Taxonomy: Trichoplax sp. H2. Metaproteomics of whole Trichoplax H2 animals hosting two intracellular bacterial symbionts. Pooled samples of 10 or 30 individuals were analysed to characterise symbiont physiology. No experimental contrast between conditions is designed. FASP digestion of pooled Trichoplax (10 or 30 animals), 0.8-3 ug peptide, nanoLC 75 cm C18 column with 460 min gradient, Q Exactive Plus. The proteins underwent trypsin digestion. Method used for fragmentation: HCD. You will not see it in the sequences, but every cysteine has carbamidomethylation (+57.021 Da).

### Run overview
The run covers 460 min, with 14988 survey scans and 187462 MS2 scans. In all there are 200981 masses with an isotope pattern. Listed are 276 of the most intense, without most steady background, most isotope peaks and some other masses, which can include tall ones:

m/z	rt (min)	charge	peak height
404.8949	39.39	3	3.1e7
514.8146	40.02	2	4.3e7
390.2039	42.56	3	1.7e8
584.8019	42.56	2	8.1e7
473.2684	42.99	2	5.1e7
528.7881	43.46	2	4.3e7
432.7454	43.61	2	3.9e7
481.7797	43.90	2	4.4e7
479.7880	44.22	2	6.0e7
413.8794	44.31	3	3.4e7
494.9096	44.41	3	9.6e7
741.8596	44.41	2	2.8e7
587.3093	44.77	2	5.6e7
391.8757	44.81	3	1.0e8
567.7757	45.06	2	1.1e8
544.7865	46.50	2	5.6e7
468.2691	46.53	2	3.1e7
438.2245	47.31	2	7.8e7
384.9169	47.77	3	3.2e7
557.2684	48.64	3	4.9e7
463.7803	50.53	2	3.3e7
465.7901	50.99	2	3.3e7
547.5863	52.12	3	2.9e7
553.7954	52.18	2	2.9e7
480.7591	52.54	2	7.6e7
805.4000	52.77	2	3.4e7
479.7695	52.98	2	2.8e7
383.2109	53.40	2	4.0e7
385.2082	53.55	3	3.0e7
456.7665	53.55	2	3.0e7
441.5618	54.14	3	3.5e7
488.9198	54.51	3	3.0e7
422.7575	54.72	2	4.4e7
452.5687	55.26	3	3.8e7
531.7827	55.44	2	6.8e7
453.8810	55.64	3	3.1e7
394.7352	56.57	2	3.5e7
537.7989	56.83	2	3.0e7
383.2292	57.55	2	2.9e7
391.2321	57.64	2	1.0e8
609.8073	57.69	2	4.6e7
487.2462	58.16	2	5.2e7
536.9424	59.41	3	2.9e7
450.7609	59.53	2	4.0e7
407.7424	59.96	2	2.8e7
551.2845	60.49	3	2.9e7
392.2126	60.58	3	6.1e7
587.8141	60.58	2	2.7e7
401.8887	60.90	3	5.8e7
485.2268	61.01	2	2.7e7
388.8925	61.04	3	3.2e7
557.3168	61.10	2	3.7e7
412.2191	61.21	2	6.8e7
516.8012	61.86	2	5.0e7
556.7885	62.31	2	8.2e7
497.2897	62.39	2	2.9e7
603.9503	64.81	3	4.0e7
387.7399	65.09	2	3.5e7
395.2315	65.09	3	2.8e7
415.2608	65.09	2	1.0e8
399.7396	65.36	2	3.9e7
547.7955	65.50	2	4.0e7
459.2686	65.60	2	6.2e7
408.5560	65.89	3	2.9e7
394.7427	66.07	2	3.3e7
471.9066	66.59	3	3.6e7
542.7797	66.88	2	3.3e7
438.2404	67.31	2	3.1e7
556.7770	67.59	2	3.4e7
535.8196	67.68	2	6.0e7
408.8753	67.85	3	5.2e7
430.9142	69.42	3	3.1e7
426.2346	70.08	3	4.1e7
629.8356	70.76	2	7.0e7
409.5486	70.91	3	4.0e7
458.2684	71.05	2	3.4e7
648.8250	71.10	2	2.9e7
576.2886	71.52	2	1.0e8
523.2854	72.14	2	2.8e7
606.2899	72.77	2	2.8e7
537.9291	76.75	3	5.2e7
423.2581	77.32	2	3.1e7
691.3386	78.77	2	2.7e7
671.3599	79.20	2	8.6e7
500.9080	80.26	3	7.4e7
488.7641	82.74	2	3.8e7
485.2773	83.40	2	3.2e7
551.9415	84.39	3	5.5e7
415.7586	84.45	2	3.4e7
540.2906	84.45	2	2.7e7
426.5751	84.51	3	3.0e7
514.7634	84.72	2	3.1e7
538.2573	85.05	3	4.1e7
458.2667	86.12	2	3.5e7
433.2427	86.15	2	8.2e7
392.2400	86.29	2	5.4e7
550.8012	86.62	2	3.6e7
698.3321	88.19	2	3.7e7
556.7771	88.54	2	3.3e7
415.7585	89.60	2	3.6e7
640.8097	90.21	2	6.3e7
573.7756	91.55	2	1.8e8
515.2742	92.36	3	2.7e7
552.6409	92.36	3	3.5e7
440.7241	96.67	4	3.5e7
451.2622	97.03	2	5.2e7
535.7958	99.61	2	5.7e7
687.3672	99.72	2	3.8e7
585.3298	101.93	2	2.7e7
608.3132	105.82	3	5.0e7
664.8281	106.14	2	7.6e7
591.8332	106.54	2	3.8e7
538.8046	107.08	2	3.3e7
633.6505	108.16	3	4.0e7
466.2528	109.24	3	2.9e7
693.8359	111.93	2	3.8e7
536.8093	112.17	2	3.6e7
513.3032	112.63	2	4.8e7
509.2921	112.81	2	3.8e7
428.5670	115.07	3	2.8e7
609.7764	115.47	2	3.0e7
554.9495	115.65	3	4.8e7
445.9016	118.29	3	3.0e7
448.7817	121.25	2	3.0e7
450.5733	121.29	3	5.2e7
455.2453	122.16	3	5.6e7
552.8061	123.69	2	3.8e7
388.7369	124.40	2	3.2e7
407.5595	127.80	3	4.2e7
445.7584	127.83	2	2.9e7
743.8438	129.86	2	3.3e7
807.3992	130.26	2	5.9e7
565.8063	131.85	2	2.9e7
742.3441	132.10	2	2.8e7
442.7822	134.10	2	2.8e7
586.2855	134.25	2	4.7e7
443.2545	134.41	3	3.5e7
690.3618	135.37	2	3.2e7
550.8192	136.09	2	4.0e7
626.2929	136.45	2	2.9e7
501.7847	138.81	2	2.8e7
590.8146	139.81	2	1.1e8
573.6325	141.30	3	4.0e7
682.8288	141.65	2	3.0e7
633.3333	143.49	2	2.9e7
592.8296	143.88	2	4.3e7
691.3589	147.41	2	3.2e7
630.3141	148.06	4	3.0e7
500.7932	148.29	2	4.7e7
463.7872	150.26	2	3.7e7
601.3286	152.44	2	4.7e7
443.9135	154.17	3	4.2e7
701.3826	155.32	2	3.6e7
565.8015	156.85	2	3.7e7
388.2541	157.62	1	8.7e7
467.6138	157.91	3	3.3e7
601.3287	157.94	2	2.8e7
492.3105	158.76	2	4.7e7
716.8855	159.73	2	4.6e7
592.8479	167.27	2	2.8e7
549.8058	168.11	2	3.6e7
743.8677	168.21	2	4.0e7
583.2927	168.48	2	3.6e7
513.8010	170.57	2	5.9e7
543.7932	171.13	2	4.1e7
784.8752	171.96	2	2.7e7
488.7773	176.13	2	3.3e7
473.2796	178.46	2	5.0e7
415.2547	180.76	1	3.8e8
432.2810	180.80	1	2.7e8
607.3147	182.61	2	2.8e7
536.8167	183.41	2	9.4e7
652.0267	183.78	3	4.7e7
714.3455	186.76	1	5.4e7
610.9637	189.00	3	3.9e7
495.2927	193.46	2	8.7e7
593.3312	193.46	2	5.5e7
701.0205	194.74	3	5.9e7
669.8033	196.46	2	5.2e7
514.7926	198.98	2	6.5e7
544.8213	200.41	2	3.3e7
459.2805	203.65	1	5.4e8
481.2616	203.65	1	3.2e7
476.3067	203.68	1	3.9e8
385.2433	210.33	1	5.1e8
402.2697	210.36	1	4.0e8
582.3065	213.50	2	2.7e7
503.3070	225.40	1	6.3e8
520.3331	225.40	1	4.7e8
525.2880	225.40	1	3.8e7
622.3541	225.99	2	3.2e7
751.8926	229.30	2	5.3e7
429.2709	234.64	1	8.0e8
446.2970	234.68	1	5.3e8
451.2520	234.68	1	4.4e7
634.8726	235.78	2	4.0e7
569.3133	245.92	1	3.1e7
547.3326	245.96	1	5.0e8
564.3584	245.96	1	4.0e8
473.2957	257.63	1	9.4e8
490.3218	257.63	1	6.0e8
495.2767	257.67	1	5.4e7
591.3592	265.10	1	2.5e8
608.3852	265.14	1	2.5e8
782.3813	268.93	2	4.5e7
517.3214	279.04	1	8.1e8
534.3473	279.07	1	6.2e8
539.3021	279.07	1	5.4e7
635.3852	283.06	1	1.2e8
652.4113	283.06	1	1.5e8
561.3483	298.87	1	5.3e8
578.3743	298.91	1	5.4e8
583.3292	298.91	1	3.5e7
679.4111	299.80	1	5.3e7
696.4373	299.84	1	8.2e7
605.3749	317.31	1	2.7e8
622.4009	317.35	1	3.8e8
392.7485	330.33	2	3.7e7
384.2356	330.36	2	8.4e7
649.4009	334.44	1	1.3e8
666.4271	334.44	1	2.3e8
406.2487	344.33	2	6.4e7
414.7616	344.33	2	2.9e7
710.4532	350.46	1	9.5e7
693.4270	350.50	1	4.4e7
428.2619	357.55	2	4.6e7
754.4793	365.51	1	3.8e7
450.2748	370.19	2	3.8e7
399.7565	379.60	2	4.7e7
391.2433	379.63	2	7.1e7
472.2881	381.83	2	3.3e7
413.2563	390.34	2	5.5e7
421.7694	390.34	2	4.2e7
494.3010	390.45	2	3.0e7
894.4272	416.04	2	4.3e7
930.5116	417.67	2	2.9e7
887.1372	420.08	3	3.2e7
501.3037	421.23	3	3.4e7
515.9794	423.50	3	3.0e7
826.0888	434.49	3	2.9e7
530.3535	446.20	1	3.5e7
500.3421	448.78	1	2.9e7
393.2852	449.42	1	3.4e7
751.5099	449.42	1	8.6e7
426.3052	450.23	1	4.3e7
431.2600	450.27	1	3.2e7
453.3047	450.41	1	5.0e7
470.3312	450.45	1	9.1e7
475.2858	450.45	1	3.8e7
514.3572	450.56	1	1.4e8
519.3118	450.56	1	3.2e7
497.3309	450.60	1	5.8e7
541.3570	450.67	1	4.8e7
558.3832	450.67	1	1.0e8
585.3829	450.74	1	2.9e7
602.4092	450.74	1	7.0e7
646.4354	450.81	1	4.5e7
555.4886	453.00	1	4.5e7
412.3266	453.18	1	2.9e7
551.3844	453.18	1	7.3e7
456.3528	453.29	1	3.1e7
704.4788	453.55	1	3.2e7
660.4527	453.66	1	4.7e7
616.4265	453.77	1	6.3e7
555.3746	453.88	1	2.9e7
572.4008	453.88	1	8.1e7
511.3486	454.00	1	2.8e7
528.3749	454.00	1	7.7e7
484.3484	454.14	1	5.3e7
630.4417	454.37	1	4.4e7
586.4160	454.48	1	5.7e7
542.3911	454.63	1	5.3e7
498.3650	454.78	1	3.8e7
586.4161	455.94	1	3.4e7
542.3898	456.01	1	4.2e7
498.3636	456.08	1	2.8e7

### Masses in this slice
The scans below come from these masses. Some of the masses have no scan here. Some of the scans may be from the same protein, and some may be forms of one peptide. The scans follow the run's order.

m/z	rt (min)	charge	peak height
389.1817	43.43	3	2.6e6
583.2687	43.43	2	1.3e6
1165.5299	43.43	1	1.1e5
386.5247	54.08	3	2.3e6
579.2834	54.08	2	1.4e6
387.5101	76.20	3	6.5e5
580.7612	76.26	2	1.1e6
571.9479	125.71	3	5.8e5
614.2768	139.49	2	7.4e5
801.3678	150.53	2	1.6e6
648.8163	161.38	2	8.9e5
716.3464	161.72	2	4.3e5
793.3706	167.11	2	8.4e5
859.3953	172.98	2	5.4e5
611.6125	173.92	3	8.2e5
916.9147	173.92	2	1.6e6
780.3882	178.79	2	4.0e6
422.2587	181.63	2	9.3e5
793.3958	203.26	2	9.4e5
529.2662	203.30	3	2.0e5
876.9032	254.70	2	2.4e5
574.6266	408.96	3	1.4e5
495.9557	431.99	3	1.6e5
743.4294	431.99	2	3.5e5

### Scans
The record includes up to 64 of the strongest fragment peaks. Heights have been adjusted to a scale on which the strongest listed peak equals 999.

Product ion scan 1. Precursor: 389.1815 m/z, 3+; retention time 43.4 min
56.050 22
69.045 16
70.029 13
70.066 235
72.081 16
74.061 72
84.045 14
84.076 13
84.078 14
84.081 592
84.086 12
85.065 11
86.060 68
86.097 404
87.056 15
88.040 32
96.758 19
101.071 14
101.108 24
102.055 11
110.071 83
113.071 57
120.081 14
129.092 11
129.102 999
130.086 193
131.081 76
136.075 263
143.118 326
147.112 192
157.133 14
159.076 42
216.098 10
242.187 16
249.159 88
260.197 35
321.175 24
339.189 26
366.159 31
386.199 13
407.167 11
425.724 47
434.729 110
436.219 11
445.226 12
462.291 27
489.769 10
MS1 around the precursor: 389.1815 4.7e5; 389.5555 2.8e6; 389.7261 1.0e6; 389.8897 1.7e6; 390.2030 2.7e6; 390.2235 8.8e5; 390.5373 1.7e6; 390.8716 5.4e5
Rank 1: GTYLATCHDK
Confidence: likely
Protein: Eukaryotic translation initiation factor 3 subunit B (TRIADDRAFT_21889, B3RPX9, Trichoplax adhaerens), if the peptide is right
Fragment annotation: 74.061 = y1 2+, 84.081 = immonium K-NH3, 86.097 = immonium L/I, 88.040 = immonium D, 101.108 = immonium K, 110.071 = immonium H, 129.102 = y1-H2O, 130.086 = y1-NH3, 131.081 = a2, 136.075 = immonium Y, 147.112 = y1, 159.076 = b2, 366.159 = y6 2+

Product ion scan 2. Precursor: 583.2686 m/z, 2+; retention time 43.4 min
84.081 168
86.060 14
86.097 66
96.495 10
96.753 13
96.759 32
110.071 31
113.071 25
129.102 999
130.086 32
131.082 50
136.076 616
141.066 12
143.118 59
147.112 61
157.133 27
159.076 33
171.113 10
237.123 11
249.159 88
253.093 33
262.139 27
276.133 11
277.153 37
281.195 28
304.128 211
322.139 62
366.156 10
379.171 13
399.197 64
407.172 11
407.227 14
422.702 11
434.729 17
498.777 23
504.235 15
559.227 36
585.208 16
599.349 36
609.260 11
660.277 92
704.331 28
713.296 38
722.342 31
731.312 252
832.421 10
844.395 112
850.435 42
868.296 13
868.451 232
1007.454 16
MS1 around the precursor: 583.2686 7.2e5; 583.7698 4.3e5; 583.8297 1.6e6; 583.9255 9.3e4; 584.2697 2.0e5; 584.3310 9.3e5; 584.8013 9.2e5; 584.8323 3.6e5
Rank 1: GTYLATCHDK
Confidence: near certain
Protein: Eukaryotic translation initiation factor 3 subunit B (TRIADDRAFT_21889, B3RPX9, Trichoplax adhaerens)
Fragment annotation: 84.081 = immonium K-NH3, 86.097 = immonium L/I, 110.071 = immonium H, 129.102 = y1-H2O, 130.086 = y1-NH3, 131.082 = a2, 136.076 = immonium Y, 141.066 = b2-H2O, 147.112 = y1, 159.076 = b2, 249.159 = internal YL-CO, 253.093 = internal HD, 262.139 = y2, 277.153 = internal YL, 304.128 = b3-H2O, 322.139 = b3, 366.156 = y6 2+, 399.197 = y3, 422.702 = y7 2+, 504.235 = y8 2+, 559.227 = y4, 660.277 = y5, 713.296 = y6-H2O, 731.312 = y6, 844.395 = y7, 1007.454 = y8

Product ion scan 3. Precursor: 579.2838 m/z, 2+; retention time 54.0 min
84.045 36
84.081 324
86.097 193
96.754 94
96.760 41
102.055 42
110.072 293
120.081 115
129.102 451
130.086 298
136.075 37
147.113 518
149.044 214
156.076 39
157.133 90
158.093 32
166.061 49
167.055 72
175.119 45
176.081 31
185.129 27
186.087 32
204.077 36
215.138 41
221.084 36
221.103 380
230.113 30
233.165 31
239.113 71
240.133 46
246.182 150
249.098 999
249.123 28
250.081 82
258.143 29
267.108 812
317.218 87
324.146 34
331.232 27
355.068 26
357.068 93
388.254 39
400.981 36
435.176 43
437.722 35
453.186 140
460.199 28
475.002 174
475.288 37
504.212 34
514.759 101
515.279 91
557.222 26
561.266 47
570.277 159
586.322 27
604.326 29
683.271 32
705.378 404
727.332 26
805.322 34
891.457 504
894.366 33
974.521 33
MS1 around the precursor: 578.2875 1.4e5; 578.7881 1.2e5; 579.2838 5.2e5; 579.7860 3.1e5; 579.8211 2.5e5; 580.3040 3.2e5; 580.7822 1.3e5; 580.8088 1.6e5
Rank 1: EHWTESAAVK
Confidence: near certain
Protein: Eukaryotic translation initiation factor 3 subunit B (TRIADDRAFT_21889, B3RPX9, Trichoplax adhaerens)
Fragment annotation: 84.045 = immonium E-H2O, 84.081 = immonium K-NH3, 102.055 = a1, 110.072 = immonium H, 129.102 = y1-H2O, 130.086 = y1-NH3, 147.113 = y1, 230.113 = internal SAA, 239.113 = a2, 246.182 = y2, 249.098 = b2-H2O, 267.108 = b2, 317.218 = y3, 324.146 = internal HW, 388.254 = y4, 435.176 = b3-H2O, 437.722 = y8-NH3 2+, 453.186 = b3, 475.288 = y5, 504.212 = internal WTES, 514.759 = y9 2+, 570.277 = prec-H2O 2+, 586.322 = y6-H2O, 604.326 = y6, 683.271 = b5, 705.378 = y7, 891.457 = y8, 894.366 = b8-H2O

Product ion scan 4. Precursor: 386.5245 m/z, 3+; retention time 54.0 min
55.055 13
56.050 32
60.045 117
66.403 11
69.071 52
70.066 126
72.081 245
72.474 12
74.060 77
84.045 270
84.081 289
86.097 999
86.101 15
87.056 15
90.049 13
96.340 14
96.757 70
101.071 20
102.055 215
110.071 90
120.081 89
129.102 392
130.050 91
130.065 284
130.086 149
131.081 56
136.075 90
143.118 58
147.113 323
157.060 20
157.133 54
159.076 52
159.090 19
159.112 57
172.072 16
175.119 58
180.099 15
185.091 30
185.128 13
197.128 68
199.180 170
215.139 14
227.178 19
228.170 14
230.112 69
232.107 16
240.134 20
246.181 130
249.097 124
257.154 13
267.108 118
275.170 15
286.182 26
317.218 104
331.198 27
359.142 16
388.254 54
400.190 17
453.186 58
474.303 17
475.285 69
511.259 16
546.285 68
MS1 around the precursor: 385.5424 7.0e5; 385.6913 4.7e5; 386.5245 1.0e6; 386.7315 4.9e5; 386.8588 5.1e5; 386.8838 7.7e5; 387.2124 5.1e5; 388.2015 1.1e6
The same neutral mass as scan 3, in a different charge state and at about the same time. Shared peaks include scan 3's b2, b3, y1, y2, y3, y4 and y5.
Rank 1: EHWTESAAVK
Confidence: near certain
Protein: Eukaryotic translation initiation factor 3 subunit B (TRIADDRAFT_21889, B3RPX9, Trichoplax adhaerens)
Fragment annotation: 60.045 = immonium S, 72.081 = immonium V, 74.060 = y1 2+, 84.045 = immonium E-H2O, 84.081 = immonium K-NH3, 102.055 = a1, 110.071 = immonium H, 129.102 = y1-H2O, 130.086 = y1-NH3, 147.113 = y1, 159.090 = immonium W, 159.112 = y3 2+, 228.170 = y2-H2O, 230.112 = internal SAA, 246.181 = y2, 249.097 = b2-H2O, 267.108 = b2, 317.218 = y3, 388.254 = y4, 453.186 = b3, 475.285 = y5

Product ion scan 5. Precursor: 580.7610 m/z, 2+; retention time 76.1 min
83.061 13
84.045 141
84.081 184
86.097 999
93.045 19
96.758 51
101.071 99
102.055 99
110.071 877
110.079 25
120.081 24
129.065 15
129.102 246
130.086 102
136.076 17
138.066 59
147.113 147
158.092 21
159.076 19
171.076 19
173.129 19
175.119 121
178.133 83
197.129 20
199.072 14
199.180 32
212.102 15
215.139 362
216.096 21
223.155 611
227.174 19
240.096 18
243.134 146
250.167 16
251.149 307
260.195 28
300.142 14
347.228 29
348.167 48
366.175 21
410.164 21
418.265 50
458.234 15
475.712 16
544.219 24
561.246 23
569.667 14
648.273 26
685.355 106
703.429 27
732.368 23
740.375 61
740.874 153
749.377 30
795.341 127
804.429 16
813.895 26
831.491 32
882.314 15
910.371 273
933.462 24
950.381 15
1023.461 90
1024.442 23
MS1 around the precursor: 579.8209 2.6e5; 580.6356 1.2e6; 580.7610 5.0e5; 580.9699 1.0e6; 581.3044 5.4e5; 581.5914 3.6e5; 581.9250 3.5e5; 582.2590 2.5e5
Rank 1: HIDFSPCER
Confidence: near certain
Protein: Eukaryotic translation initiation factor 3 subunit B (TRIADDRAFT_21889, B3RPX9, Trichoplax adhaerens)
Fragment annotation: 84.045 = immonium E-H2O, 86.097 = immonium L/I, 102.055 = immonium E, 110.071 = immonium H, 120.081 = immonium F, 158.092 = y1-NH3, 175.119 = y1, 223.155 = a2, 251.149 = b2, 348.167 = b3-H2O, 366.175 = b3, 544.219 = y4-NH3, 561.246 = y4, 648.273 = y5, 795.341 = y6, 910.371 = y7, 1023.461 = y8

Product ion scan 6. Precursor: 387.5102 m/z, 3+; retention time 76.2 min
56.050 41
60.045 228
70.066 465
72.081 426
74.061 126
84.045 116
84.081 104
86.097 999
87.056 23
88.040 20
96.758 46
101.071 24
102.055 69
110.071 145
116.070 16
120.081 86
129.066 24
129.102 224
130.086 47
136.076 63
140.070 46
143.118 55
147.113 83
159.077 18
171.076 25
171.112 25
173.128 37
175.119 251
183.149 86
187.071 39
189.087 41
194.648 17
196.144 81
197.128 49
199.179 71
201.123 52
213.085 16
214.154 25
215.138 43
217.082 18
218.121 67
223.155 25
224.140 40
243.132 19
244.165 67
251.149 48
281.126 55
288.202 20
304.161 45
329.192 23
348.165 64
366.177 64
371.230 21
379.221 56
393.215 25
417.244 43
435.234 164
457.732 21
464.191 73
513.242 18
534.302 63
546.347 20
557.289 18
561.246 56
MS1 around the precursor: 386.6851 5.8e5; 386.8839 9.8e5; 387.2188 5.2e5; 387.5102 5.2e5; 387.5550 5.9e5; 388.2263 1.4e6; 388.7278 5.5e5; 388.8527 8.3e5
Same neutral mass as scan 5, at another charge and at about the same time. The peaks in common include scan 5's b2, b3, y1 and y4.
Rank 1: HIDFSPCER
Confidence: near certain
Protein: Eukaryotic translation initiation factor 3 subunit B (TRIADDRAFT_21889, B3RPX9, Trichoplax adhaerens)
Fragment annotation: 60.045 = immonium S, 70.066 = immonium P, 84.045 = immonium E-H2O, 86.097 = immonium L/I, 88.040 = immonium D, 102.055 = immonium E, 110.071 = immonium H, 120.081 = immonium F, 175.119 = y1, 223.155 = a2, 251.149 = b2, 281.126 = y4 2+, 304.161 = y2, 348.165 = b3-H2O, 366.177 = b3, 464.191 = y3, 513.242 = b4, 561.246 = y4

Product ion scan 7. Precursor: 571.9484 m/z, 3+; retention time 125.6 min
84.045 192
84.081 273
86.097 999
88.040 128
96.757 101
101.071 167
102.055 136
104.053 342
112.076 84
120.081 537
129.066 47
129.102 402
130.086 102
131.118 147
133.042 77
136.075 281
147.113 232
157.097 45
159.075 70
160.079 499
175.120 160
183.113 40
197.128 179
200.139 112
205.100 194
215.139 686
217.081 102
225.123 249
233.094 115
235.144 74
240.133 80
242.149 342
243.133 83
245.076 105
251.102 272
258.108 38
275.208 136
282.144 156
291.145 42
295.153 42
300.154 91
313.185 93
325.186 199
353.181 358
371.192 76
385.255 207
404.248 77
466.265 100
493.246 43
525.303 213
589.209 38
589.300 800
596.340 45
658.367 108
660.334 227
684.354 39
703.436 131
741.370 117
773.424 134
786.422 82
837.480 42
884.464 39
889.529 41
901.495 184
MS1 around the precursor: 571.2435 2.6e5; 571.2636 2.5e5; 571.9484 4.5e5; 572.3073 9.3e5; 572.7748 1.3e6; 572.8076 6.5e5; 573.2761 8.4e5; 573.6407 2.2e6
Rank 1: MTGGGFGGCSVSLVEKK
Confidence: very likely
Protein: Galactokinase (TRIADDRAFT_53667, B3RPU6, Trichoplax adhaerens)
Fragment annotation: 84.045 = immonium E-H2O, 84.081 = immonium K-NH3, 86.097 = immonium L/I, 102.055 = immonium E, 104.053 = immonium M, 120.081 = immonium F, 129.102 = y1-H2O, 130.086 = y1-NH3, 133.042 = immonium C(cam), 147.113 = y1, 205.100 = a2, 233.094 = b2, 275.208 = y2, 404.248 = y3, 684.354 = y13 2+, 703.436 = y6, 741.370 = y15 2+, 889.529 = y8
Likely interfering peptide: EIGALAPPTM(ox)K (2+), giving 243.133 = b2, 300.154 = b3, 371.192 = b4, 589.300 = y5, 660.334 = y6, 773.424 = y7

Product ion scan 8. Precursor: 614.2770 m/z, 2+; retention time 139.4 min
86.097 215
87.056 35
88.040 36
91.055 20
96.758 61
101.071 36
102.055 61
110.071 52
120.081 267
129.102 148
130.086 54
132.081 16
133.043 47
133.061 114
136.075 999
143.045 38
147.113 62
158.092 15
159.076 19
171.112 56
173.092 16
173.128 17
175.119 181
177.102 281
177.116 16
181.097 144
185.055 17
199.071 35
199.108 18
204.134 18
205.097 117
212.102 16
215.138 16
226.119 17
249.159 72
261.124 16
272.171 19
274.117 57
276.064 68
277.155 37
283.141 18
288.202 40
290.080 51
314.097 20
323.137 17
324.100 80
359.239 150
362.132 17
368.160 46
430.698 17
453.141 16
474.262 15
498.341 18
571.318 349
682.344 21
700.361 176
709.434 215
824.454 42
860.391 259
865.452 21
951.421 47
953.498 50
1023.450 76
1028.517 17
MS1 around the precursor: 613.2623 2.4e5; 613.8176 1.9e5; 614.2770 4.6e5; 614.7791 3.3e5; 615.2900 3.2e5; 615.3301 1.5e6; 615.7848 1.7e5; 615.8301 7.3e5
Rank 1: GFYCEPDAIR
Confidence: near certain
Protein: Eukaryotic translation initiation factor 3 subunit B (TRIADDRAFT_21889, B3RPX9, Trichoplax adhaerens)
Fragment annotation: 86.097 = immonium L/I, 88.040 = immonium D, 102.055 = immonium E, 120.081 = immonium F, 133.043 = immonium C(cam), 136.075 = immonium Y, 158.092 = y1-NH3, 175.119 = y1, 177.102 = a2, 205.097 = b2, 277.155 = y5-H2O 2+, 288.202 = y2, 290.080 = internal CE, 324.100 = internal YC, 359.239 = y3, 368.160 = b3, 430.698 = y7 2+, 453.141 = internal YCE, 474.262 = y4, 571.318 = y5, 682.344 = y6-H2O, 700.361 = y6, 860.391 = y7, 1023.450 = y8

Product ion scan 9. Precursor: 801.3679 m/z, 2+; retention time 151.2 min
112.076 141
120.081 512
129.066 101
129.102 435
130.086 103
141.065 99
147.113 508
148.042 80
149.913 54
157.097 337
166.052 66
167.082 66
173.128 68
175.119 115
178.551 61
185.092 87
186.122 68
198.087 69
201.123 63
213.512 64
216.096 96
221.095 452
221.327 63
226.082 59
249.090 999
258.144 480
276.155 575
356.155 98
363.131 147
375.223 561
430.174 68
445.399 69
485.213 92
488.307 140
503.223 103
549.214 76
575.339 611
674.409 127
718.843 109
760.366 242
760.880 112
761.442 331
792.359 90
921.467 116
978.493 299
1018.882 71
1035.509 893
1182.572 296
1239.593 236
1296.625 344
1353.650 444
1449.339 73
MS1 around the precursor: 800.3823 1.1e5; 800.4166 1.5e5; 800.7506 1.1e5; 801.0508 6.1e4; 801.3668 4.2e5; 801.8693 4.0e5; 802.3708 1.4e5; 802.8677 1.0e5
Rank 1: M(ox)TGGGFGGCSVSLVEK
Confidence: near certain
Protein: Galactokinase (TRIADDRAFT_53667, B3RPU6, Trichoplax adhaerens)
Fragment annotation: 120.081 = immonium F, 129.102 = y1-H2O, 130.086 = y1-NH3, 147.113 = y1, 173.128 = internal SL-CO, 185.092 = b2-CH4SO, 198.087 = internal TGG-H2O, 201.123 = internal SL, 216.096 = internal TGG, 221.095 = a2, 249.090 = b2, 258.144 = y2-H2O, 276.155 = y2, 356.155 = b5-CH4SO, 363.131 = b4, 375.223 = y3, 488.307 = y4, 503.223 = b6-CH4SO, 549.214 = b6-H2O, 575.339 = y5, 674.409 = y6, 718.843 = y15-H2O 2+, 761.442 = y7, 792.359 = prec-H2O 2+, 921.467 = y8, 978.493 = y9, 1035.509 = y10, 1182.572 = y11, 1239.593 = y12, 1296.625 = y13, 1353.650 = y14

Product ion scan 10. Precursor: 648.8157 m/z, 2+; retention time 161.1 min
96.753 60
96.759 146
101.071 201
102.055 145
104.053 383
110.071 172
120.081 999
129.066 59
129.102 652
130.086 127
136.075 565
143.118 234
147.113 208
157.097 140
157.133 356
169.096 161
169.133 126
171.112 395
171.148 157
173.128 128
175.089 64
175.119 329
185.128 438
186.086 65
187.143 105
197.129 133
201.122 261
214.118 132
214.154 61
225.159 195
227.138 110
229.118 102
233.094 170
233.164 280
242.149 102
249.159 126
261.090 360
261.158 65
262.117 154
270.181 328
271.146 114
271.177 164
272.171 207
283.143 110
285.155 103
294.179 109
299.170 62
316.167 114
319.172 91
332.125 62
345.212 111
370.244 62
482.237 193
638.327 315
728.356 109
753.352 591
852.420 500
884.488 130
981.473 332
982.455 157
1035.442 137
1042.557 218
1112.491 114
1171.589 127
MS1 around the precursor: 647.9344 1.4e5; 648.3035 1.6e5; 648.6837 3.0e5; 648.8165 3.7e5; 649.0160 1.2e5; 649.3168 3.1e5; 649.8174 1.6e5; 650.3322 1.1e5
Rank 1: LAMEVDGVYGSR
Confidence: near certain
Protein: Galactokinase (TRIADDRAFT_53667, B3RPU6, Trichoplax adhaerens)
Fragment annotation: 102.055 = immonium E, 104.053 = immonium M, 136.075 = immonium Y, 157.133 = a2, 175.119 = y1, 185.128 = b2, 316.167 = b3, 319.172 = y3, 332.125 = internal AME, 482.237 = y4, 638.327 = y6, 753.352 = y7, 852.420 = y8, 981.473 = y9, 1112.491 = y10

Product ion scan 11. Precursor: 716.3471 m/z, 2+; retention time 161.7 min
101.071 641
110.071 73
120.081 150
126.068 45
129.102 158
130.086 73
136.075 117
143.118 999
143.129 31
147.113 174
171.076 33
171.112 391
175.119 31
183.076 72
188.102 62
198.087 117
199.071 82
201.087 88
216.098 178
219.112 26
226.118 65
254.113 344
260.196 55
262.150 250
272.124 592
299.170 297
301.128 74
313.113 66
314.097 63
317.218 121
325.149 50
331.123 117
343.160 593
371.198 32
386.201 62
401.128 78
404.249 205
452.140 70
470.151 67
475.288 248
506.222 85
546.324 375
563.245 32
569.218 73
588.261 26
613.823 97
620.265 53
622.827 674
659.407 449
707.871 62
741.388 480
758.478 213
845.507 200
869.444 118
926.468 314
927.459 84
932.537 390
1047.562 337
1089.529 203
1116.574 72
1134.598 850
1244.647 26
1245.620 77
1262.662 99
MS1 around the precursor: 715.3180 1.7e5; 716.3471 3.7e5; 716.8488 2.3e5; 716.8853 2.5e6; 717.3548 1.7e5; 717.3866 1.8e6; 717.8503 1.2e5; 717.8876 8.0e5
Rank 1: (ac)-ASAAYGGAPPVADSR
Confidence: near certain
Protein: Uncharacterized protein (TRIADDRAFT_53676, B3RPV4, Trichoplax adhaerens)
Fragment annotation: 136.075 = immonium Y, 175.119 = y1, 183.076 = b2-H2O, 201.087 = b2, 226.118 = internal GAP, 254.113 = b3-H2O, 262.150 = y2, 272.124 = b3, 325.149 = b4-H2O, 343.160 = b4, 371.198 = y7 2+, 506.222 = b5, 563.245 = b6, 620.265 = b7, 741.388 = y7, 869.444 = y9, 926.468 = y10, 1089.529 = y11
Likely interfering peptide: GIQSDSSVLAASGIK (2+), giving 147.113 = y1, 171.112 = b2, 260.196 = y2, 299.170 = b3, 317.218 = y3, 386.201 = b4, 404.249 = y4, 475.288 = y5, 546.324 = y6, 588.261 = b6, 659.407 = y7, 758.478 = y8, 845.507 = y9, 932.537 = y10, 1047.562 = y11, 1134.598 = y12, 1262.662 = y13

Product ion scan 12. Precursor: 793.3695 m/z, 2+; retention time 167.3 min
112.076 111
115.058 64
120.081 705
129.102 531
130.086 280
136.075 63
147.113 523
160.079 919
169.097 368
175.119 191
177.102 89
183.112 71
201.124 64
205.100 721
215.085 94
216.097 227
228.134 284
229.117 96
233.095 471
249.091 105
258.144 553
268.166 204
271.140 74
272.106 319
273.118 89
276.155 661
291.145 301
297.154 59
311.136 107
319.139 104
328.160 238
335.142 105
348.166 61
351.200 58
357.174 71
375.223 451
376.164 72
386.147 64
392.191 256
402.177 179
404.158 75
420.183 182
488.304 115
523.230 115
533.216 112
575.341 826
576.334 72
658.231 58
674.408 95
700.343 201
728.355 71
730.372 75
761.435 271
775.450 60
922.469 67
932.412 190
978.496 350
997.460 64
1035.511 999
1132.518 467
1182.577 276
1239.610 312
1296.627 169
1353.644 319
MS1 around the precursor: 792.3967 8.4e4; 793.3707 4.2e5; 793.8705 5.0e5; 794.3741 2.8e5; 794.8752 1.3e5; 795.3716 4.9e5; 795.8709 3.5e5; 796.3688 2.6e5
Relative to scan 9, this peptide measures about 16.00 Da lighter. Recurring here: that scan's y6, y7, y9, y10, y11, y12, y13 and y14. Shifted by that mass: that scan's b2 to 233.095.
Rank 1: MTGGGFGGCSVSLVEK
Confidence: near certain
Protein: Galactokinase (TRIADDRAFT_53667, B3RPU6, Trichoplax adhaerens)
Fragment annotation: 120.081 = immonium F, 129.102 = y1-H2O, 130.086 = y1-NH3, 147.113 = y1, 183.112 = internal SL-H2O, 201.124 = internal SL, 205.100 = a2, 215.085 = b2-H2O, 216.097 = internal TGG, 229.117 = internal VE, 233.095 = b2, 258.144 = y2-H2O, 272.106 = b3-H2O, 273.118 = internal TGGG, 276.155 = y2, 319.139 = internal GGGF, 375.223 = y3, 376.164 = a5, 386.147 = b5-H2O, 404.158 = b5, 488.304 = y4, 533.216 = b6-H2O, 575.341 = y5, 674.408 = y6, 761.435 = y7, 978.496 = y9, 1035.511 = y10, 1182.577 = y11, 1239.610 = y12, 1296.627 = y13, 1353.644 = y14

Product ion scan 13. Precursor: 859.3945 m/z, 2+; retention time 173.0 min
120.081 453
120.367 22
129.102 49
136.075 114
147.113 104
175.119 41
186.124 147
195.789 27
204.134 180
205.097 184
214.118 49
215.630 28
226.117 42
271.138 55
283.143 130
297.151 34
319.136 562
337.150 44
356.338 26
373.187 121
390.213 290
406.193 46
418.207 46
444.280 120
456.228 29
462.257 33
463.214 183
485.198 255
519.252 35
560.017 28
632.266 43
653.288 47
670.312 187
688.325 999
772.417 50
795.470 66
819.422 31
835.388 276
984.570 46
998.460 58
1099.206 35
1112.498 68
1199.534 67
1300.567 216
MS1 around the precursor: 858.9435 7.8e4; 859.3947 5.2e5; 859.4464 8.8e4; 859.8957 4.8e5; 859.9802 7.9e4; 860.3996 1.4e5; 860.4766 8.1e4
Rank 1: FGNVTSNYFPQGSN(deam)GK
Confidence: near certain
Protein: Eukaryotic translation initiation factor 3 subunit B (TRIADDRAFT_21889, B3RPX9, Trichoplax adhaerens)
Fragment annotation: 120.081 = immonium F, 129.102 = y1-H2O, 136.075 = immonium Y, 147.113 = y1, 186.124 = y2-H2O, 204.134 = y2, 205.097 = b2, 214.118 = internal NV, 226.117 = internal PQ, 271.138 = internal GNV, 319.136 = b3, 373.187 = internal FPQ, 390.213 = a4, 406.193 = y4, 418.207 = b4, 463.214 = y5, 485.198 = internal PQGSN(deam), 519.252 = b5, 670.312 = y7-H2O, 688.325 = y7, 835.388 = y8, 998.460 = y9, 1112.498 = y10, 1199.534 = y11, 1300.567 = y12

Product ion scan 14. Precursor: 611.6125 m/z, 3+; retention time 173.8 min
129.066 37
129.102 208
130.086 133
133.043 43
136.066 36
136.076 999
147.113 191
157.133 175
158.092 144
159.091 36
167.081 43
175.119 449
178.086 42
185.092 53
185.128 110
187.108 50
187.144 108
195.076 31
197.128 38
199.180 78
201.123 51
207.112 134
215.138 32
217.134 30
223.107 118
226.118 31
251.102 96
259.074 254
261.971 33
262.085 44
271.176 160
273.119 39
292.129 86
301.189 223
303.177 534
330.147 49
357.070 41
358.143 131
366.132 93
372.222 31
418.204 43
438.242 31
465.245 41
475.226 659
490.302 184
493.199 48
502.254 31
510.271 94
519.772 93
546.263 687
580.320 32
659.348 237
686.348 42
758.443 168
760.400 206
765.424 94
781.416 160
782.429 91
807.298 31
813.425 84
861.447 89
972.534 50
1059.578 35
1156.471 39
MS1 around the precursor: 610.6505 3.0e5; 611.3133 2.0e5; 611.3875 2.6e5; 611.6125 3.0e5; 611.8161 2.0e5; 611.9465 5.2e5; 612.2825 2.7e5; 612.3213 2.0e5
Rank 1: AGYSNATCFTTLAGDGAR
Confidence: near certain
Protein: Galactokinase (TRIADDRAFT_53667, B3RPU6, Trichoplax adhaerens)
Fragment annotation: 129.066 = b2, 133.043 = immonium C(cam), 136.076 = immonium Y, 157.133 = internal LA-CO, 158.092 = y1-NH3, 175.119 = y1, 185.128 = internal LA, 187.144 = internal TL-CO, 197.128 = internal TL-H2O, 215.138 = internal TL, 223.107 = internal YS-CO, 251.102 = internal YS, 262.085 = internal TC, 273.119 = internal SNA, 292.129 = b3, 303.177 = y3, 418.204 = y4, 475.226 = y5, 493.199 = b5, 546.263 = y6, 659.348 = y7, 760.400 = y8, 861.447 = y9, 1156.471 = b11-H2O

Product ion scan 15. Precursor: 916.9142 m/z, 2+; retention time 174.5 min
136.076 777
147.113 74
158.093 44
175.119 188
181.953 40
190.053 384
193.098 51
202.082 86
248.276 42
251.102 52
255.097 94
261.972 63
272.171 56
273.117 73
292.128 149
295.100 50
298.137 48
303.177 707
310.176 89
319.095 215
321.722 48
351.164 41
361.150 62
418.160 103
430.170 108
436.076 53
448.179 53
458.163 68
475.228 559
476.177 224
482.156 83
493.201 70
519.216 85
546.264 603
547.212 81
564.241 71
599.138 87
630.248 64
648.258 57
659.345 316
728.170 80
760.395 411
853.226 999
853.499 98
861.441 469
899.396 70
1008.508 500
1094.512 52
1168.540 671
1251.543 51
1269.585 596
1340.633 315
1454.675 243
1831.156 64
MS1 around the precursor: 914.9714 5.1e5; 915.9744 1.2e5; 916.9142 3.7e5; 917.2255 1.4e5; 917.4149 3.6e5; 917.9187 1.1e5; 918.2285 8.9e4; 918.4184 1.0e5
The same neutral mass as scan 14, in a different charge state. The peaks in common include that scan's b5, y1, y3, y5, y6, y7, y8 and y9.
Rank 1: AGYSNATCFTTLAGDGAR
Confidence: near certain
Protein: Galactokinase (TRIADDRAFT_53667, B3RPU6, Trichoplax adhaerens)
Fragment annotation: 136.076 = immonium Y, 158.093 = y1-NH3, 175.119 = y1, 202.082 = internal SN, 251.102 = internal YS, 273.117 = internal SNA, 292.128 = b3, 303.177 = y3, 361.150 = b4-H2O, 475.228 = y5, 476.177 = b5-NH3, 493.201 = b5, 546.264 = y6, 547.212 = b6-NH3, 564.241 = b6, 648.258 = b7-NH3, 659.345 = y7, 760.395 = y8, 861.441 = y9, 1008.508 = y10, 1168.540 = y11, 1269.585 = y12, 1340.633 = y13, 1454.675 = y14

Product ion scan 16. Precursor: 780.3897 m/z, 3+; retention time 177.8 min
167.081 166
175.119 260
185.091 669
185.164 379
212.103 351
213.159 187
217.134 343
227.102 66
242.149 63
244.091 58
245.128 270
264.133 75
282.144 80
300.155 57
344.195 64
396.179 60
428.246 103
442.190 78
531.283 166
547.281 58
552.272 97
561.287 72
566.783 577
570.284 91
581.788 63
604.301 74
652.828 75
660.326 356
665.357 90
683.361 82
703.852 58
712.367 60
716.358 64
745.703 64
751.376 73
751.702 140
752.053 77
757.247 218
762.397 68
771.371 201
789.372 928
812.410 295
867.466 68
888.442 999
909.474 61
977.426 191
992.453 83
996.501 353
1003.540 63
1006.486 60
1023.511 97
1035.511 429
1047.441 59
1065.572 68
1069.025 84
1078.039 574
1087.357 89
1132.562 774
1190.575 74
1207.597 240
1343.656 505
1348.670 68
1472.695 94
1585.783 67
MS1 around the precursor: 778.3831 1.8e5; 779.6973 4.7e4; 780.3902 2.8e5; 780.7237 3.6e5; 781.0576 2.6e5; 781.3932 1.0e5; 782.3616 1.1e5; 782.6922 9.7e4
Rank 1: SPPSQEKIEPNPFVEEENLR
Confidence: near certain
Protein: Eukaryotic translation initiation factor 3 subunit B (TRIADDRAFT_21889, B3RPX9, Trichoplax adhaerens)
Fragment annotation: 167.081 = b2-H2O, 175.119 = y1, 185.091 = b2, 212.103 = internal PN, 217.134 = internal PF-CO, 227.102 = internal EP, 244.091 = internal EN, 245.128 = internal PF, 264.133 = b3-H2O, 282.144 = b3, 344.195 = internal PFV, 442.190 = internal PSQE, 531.283 = y4, 547.281 = b10 2+, 566.783 = y9 2+, 570.284 = internal PSQEK, 604.301 = b11 2+, 652.828 = b12 2+, 660.326 = y5, 751.376 = y19 3+, 771.371 = y6-H2O, 789.372 = y6, 867.466 = b8, 888.442 = y7, 996.501 = b9, 1035.511 = y8, 1069.025 = y18-H2O 2+, 1078.039 = y18 2+, 1132.562 = y9, 1190.575 = b11-NH3, 1207.597 = b11, 1343.656 = y11, 1472.695 = y12, 1585.783 = y13

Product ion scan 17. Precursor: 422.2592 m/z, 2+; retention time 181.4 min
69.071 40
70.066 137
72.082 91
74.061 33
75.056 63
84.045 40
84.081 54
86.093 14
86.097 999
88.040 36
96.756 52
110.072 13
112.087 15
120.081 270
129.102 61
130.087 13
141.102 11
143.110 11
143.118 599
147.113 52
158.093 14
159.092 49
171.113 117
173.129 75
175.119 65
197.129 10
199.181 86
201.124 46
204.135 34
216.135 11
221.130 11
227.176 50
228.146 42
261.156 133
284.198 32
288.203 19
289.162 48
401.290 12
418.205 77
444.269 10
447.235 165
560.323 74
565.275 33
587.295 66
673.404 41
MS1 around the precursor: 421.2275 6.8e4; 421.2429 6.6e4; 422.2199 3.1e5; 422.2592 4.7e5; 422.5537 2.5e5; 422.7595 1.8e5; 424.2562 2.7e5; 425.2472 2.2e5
Rank 1: GIILWGGK
Confidence: near certain
Protein: Eukaryotic translation initiation factor 3 subunit B (TRIADDRAFT_21889, B3RPX9, Trichoplax adhaerens)
Fragment annotation: 84.081 = immonium K-NH3, 86.097 = immonium L/I, 129.102 = y1-H2O, 130.087 = y1-NH3, 143.118 = a2, 147.113 = y1, 159.092 = immonium W, 171.113 = b2, 199.181 = internal II-CO, 204.135 = y2, 227.176 = internal II, 261.156 = y3, 284.198 = b3, 447.235 = y4, 560.323 = y5, 673.404 = y6

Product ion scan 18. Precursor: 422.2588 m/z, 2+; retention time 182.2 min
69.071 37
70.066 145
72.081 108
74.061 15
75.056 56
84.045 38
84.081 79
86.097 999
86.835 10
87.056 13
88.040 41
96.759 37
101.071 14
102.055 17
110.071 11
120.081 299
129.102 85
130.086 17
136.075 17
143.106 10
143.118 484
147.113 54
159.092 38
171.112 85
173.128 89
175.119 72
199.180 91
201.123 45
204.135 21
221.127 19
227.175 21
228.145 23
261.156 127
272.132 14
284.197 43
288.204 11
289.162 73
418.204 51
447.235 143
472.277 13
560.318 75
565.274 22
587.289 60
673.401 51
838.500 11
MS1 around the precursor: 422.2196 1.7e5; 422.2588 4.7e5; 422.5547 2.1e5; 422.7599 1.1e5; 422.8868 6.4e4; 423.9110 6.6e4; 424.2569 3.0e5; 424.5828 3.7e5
Same precursor as scan 17. Shared peaks include scan 17's b2, b3, y1, y2, y3, y4, y5 and y6.
Rank 1: GIILWGGK
Confidence: near certain
Protein: Eukaryotic translation initiation factor 3 subunit B (TRIADDRAFT_21889, B3RPX9, Trichoplax adhaerens)
Fragment annotation: 84.081 = immonium K-NH3, 86.097 = immonium L/I, 129.102 = y1-H2O, 130.086 = y1-NH3, 143.118 = a2, 147.113 = y1, 159.092 = immonium W, 171.112 = b2, 199.180 = internal II-CO, 204.135 = y2, 227.175 = internal II, 261.156 = y3, 284.197 = b3, 447.235 = y4, 560.318 = y5, 673.401 = y6

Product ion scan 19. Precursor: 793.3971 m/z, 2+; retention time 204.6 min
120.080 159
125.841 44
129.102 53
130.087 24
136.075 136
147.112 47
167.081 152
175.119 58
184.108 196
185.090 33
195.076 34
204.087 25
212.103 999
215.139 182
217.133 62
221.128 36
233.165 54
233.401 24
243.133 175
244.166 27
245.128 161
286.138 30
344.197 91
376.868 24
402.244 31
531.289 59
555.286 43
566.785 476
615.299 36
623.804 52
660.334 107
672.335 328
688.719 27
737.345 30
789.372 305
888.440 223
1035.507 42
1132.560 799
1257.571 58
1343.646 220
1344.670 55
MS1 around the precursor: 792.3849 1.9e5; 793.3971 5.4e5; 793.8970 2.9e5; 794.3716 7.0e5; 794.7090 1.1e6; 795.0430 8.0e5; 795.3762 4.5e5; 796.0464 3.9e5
Against scan 16, this peptide measures about 753.37 Da lighter. Recurring here: that scan's y4, y5, y6, y7, y8, y9, y9 2+ and y11. Moved by the same mass: scan 16's b9 to 243.133 (b2 here).
Rank 1: IEPNPFVEEENLR
Confidence: near certain
Protein: Eukaryotic translation initiation factor 3 subunit B (TRIADDRAFT_21889, B3RPX9, Trichoplax adhaerens)
Fragment annotation: 120.080 = immonium F, 175.119 = y1, 184.108 = internal PN-CO, 212.103 = internal PN, 215.139 = a2, 217.133 = internal PF-CO, 243.133 = b2, 245.128 = internal PF, 344.197 = internal PFV, 402.244 = y3, 531.289 = y4, 566.785 = y9 2+, 615.299 = y10-NH3 2+, 623.804 = y10 2+, 660.334 = y5, 672.335 = y11 2+, 789.372 = y6, 888.440 = y7, 1035.507 = y8, 1132.560 = y9, 1343.646 = y11

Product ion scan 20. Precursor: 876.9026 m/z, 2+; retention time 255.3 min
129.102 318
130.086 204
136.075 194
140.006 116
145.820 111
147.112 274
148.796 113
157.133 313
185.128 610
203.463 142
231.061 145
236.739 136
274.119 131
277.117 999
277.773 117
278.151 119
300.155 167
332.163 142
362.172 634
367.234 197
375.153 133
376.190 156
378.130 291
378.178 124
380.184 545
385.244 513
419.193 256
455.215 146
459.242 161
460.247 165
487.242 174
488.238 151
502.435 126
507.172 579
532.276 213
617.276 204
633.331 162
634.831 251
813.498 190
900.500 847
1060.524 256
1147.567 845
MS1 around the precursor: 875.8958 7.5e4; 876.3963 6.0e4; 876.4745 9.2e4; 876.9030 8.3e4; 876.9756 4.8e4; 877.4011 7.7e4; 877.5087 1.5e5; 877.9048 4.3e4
Rank 1: DDFEVSCPELDTVVK
Confidence: near certain
Protein: Galactokinase (TRIADDRAFT_53667, B3RPU6, Trichoplax adhaerens)
Fragment annotation: 129.102 = y1-H2O, 130.086 = y1-NH3, 147.112 = y1, 231.061 = b2, 378.130 = b3, 455.215 = internal PELD, 507.172 = b4, 900.500 = y8, 1060.524 = y9, 1147.567 = y10

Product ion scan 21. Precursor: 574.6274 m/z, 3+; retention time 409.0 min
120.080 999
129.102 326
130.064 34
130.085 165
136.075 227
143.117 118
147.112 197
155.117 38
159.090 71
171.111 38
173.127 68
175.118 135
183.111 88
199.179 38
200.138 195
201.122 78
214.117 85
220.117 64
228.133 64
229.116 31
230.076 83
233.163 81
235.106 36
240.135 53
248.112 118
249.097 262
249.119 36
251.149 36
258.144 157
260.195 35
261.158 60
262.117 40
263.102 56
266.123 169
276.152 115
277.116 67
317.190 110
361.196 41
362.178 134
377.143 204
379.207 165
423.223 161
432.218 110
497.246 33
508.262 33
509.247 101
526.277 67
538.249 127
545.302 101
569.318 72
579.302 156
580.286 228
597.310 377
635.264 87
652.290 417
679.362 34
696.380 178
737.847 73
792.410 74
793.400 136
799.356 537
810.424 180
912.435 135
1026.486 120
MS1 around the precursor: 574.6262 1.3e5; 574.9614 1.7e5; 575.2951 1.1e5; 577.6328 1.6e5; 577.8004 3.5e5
Rank 1: QHIFAVNLFNDFEK
Confidence: near certain
Protein: Eukaryotic translation initiation factor 3 subunit B (TRIADDRAFT_21889, B3RPX9, Trichoplax adhaerens)
Fragment annotation: 120.080 = immonium F, 129.102 = y1-H2O, 130.085 = y1-NH3, 143.117 = internal AV-CO, 147.112 = y1, 171.111 = internal AV, 200.138 = internal NL-CO, 214.117 = internal VN, 228.133 = internal NL, 230.076 = internal ND, 233.163 = internal IF-CO, 235.106 = internal DF-CO, 248.112 = b2-H2O, 249.097 = b2-NH3, 251.149 = internal HI, 258.144 = y2-H2O, 261.158 = internal IF, 262.117 = internal FN, 263.102 = internal DF, 266.123 = b2, 276.152 = y2, 277.116 = internal FE, 361.196 = b3-H2O, 362.178 = b3-NH3, 377.143 = internal FND, 379.207 = b3, 423.223 = y3, 432.218 = internal FAVN, 508.262 = b4-H2O, 509.247 = b4-NH3, 526.277 = b4, 538.249 = y4, 569.318 = a5, 579.302 = b5-H2O, 580.286 = b5-NH3, 597.310 = b5, 635.264 = y5-NH3, 652.290 = y5, 696.380 = b6, 792.410 = b7-H2O, 793.400 = b7-NH3, 799.356 = y6, 810.424 = b7, 912.435 = y7, 1026.486 = y8

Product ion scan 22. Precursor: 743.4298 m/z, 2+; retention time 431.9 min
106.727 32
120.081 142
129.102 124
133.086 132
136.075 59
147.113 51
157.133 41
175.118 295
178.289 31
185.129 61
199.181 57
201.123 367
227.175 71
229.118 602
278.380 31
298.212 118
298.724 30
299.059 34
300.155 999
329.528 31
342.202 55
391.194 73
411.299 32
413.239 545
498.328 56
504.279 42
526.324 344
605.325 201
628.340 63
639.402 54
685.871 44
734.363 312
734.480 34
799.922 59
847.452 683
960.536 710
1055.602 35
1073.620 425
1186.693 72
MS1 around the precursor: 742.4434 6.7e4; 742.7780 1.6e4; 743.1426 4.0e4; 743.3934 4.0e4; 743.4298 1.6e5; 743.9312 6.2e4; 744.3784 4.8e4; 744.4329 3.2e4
Rank 1: DLALLIIETLTDR
Confidence: near certain
Protein: Uncharacterized protein (TRIADDRAFT_53676, B3RPV4, Trichoplax adhaerens)
Fragment annotation: 157.133 = internal LA-CO, 175.118 = y1, 185.129 = internal LA, 199.181 = internal LL-CO, 201.123 = a2, 227.175 = internal LL, 229.118 = b2, 298.212 = internal LAL, 300.155 = b3, 391.194 = y3, 411.299 = internal LALL, 413.239 = b4, 498.328 = a5, 504.279 = y4, 526.324 = b5, 605.325 = y5, 639.402 = b6, 734.363 = y6, 734.480 = b7-H2O, 847.452 = y7, 960.536 = y8, 1055.602 = y9-H2O, 1073.620 = y9, 1186.693 = y10

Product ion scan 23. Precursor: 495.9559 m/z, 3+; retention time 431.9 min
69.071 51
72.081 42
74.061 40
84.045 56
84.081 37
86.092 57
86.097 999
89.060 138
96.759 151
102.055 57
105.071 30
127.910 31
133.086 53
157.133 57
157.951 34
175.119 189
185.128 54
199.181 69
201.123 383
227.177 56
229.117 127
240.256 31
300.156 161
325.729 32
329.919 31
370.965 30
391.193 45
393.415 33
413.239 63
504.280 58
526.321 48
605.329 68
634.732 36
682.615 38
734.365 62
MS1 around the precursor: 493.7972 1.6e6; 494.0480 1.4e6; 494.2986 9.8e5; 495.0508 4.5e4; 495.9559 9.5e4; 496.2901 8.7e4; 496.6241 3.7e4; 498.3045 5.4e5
Same neutral mass as scan 22, in a different charge state and at about the same time. The peaks in common include that scan's b3, b4, b5, y1, y3, y4, y5 and y6.
Rank 1: DLALLIIETLTDR
Confidence: near certain
Protein: Uncharacterized protein (TRIADDRAFT_53676, B3RPV4, Trichoplax adhaerens)
Fragment annotation: 74.061 = immonium T, 84.045 = immonium E-H2O, 86.097 = immonium L/I, 102.055 = immonium E, 157.133 = internal LA-CO, 175.119 = y1, 185.128 = internal LA, 199.181 = internal LL-CO, 201.123 = a2, 227.177 = internal LL, 229.117 = b2, 300.156 = b3, 391.193 = y3, 413.239 = b4, 504.280 = y4, 526.321 = b5, 605.329 = y5, 734.365 = y6

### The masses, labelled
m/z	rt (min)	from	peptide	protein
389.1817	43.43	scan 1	GTYLATCHDK (uncertain)	Eukaryotic translation initiation factor 3 subunit B (B3RPX9), if the peptide is right
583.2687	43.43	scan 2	GTYLATCHDK	Eukaryotic translation initiation factor 3 subunit B (B3RPX9)
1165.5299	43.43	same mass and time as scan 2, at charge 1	GTYLATCHDK	Eukaryotic translation initiation factor 3 subunit B (B3RPX9)
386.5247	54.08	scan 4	EHWTESAAVK	Eukaryotic translation initiation factor 3 subunit B (B3RPX9)
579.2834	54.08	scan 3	EHWTESAAVK	Eukaryotic translation initiation factor 3 subunit B (B3RPX9)
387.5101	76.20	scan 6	HIDFSPCER	Eukaryotic translation initiation factor 3 subunit B (B3RPX9)
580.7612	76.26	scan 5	HIDFSPCER	Eukaryotic translation initiation factor 3 subunit B (B3RPX9)
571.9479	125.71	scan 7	MTGGGFGGCSVSLVEKK	Galactokinase (B3RPU6)
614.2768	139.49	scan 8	GFYCEPDAIR	Eukaryotic translation initiation factor 3 subunit B (B3RPX9)
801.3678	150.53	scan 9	M(ox)TGGGFGGCSVSLVEK	Galactokinase (B3RPU6)
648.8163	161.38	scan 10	LAMEVDGVYGSR	Galactokinase (B3RPU6)
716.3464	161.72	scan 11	(ac)-ASAAYGGAPPVADSR	Uncharacterized protein (B3RPV4)
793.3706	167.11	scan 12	MTGGGFGGCSVSLVEK	Galactokinase (B3RPU6)
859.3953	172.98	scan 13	FGNVTSNYFPQGSN(deam)GK	Eukaryotic translation initiation factor 3 subunit B (B3RPX9)
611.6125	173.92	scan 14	AGYSNATCFTTLAGDGAR	Galactokinase (B3RPU6)
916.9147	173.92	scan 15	AGYSNATCFTTLAGDGAR	Galactokinase (B3RPU6)
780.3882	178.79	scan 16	SPPSQEKIEPNPFVEEENLR	Eukaryotic translation initiation factor 3 subunit B (B3RPX9)
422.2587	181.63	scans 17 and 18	GIILWGGK	Eukaryotic translation initiation factor 3 subunit B (B3RPX9)
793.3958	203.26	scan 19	IEPNPFVEEENLR	Eukaryotic translation initiation factor 3 subunit B (B3RPX9)
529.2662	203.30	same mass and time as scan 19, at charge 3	IEPNPFVEEENLR	Eukaryotic translation initiation factor 3 subunit B (B3RPX9)
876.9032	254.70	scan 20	DDFEVSCPELDTVVK	Galactokinase (B3RPU6)
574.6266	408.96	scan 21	QHIFAVNLFNDFEK	Eukaryotic translation initiation factor 3 subunit B (B3RPX9)
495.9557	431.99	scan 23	DLALLIIETLTDR	Uncharacterized protein (B3RPV4)
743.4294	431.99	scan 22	DLALLIIETLTDR	Uncharacterized protein (B3RPV4)

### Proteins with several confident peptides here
- Scans 2, 3, 4, 5, 6, 8, 13, 16, 17, 18, 19 and 21: 9 peptides of Eukaryotic translation initiation factor 3 subunit B (TRIADDRAFT_21889, B3RPX9, Trichoplax adhaerens). These scans cover residues 90-105, 135-148, 151-170, 207-216, 221-238, 253-261 and 295-304 of its 694 residues. Scan 1 may belong here too.
- Scans 7, 9, 10, 12, 14, 15 and 20: 5 peptides of Galactokinase (TRIADDRAFT_53667, B3RPU6, Trichoplax adhaerens). These scans cover residues 312-355 and 366-383 of its 390 residues.
- Scans 11, 22 and 23: 2 peptides of Uncharacterized protein (TRIADDRAFT_53676, B3RPV4, Trichoplax adhaerens). These scans cover residues 2-16 and 82-94 of its 308 residues.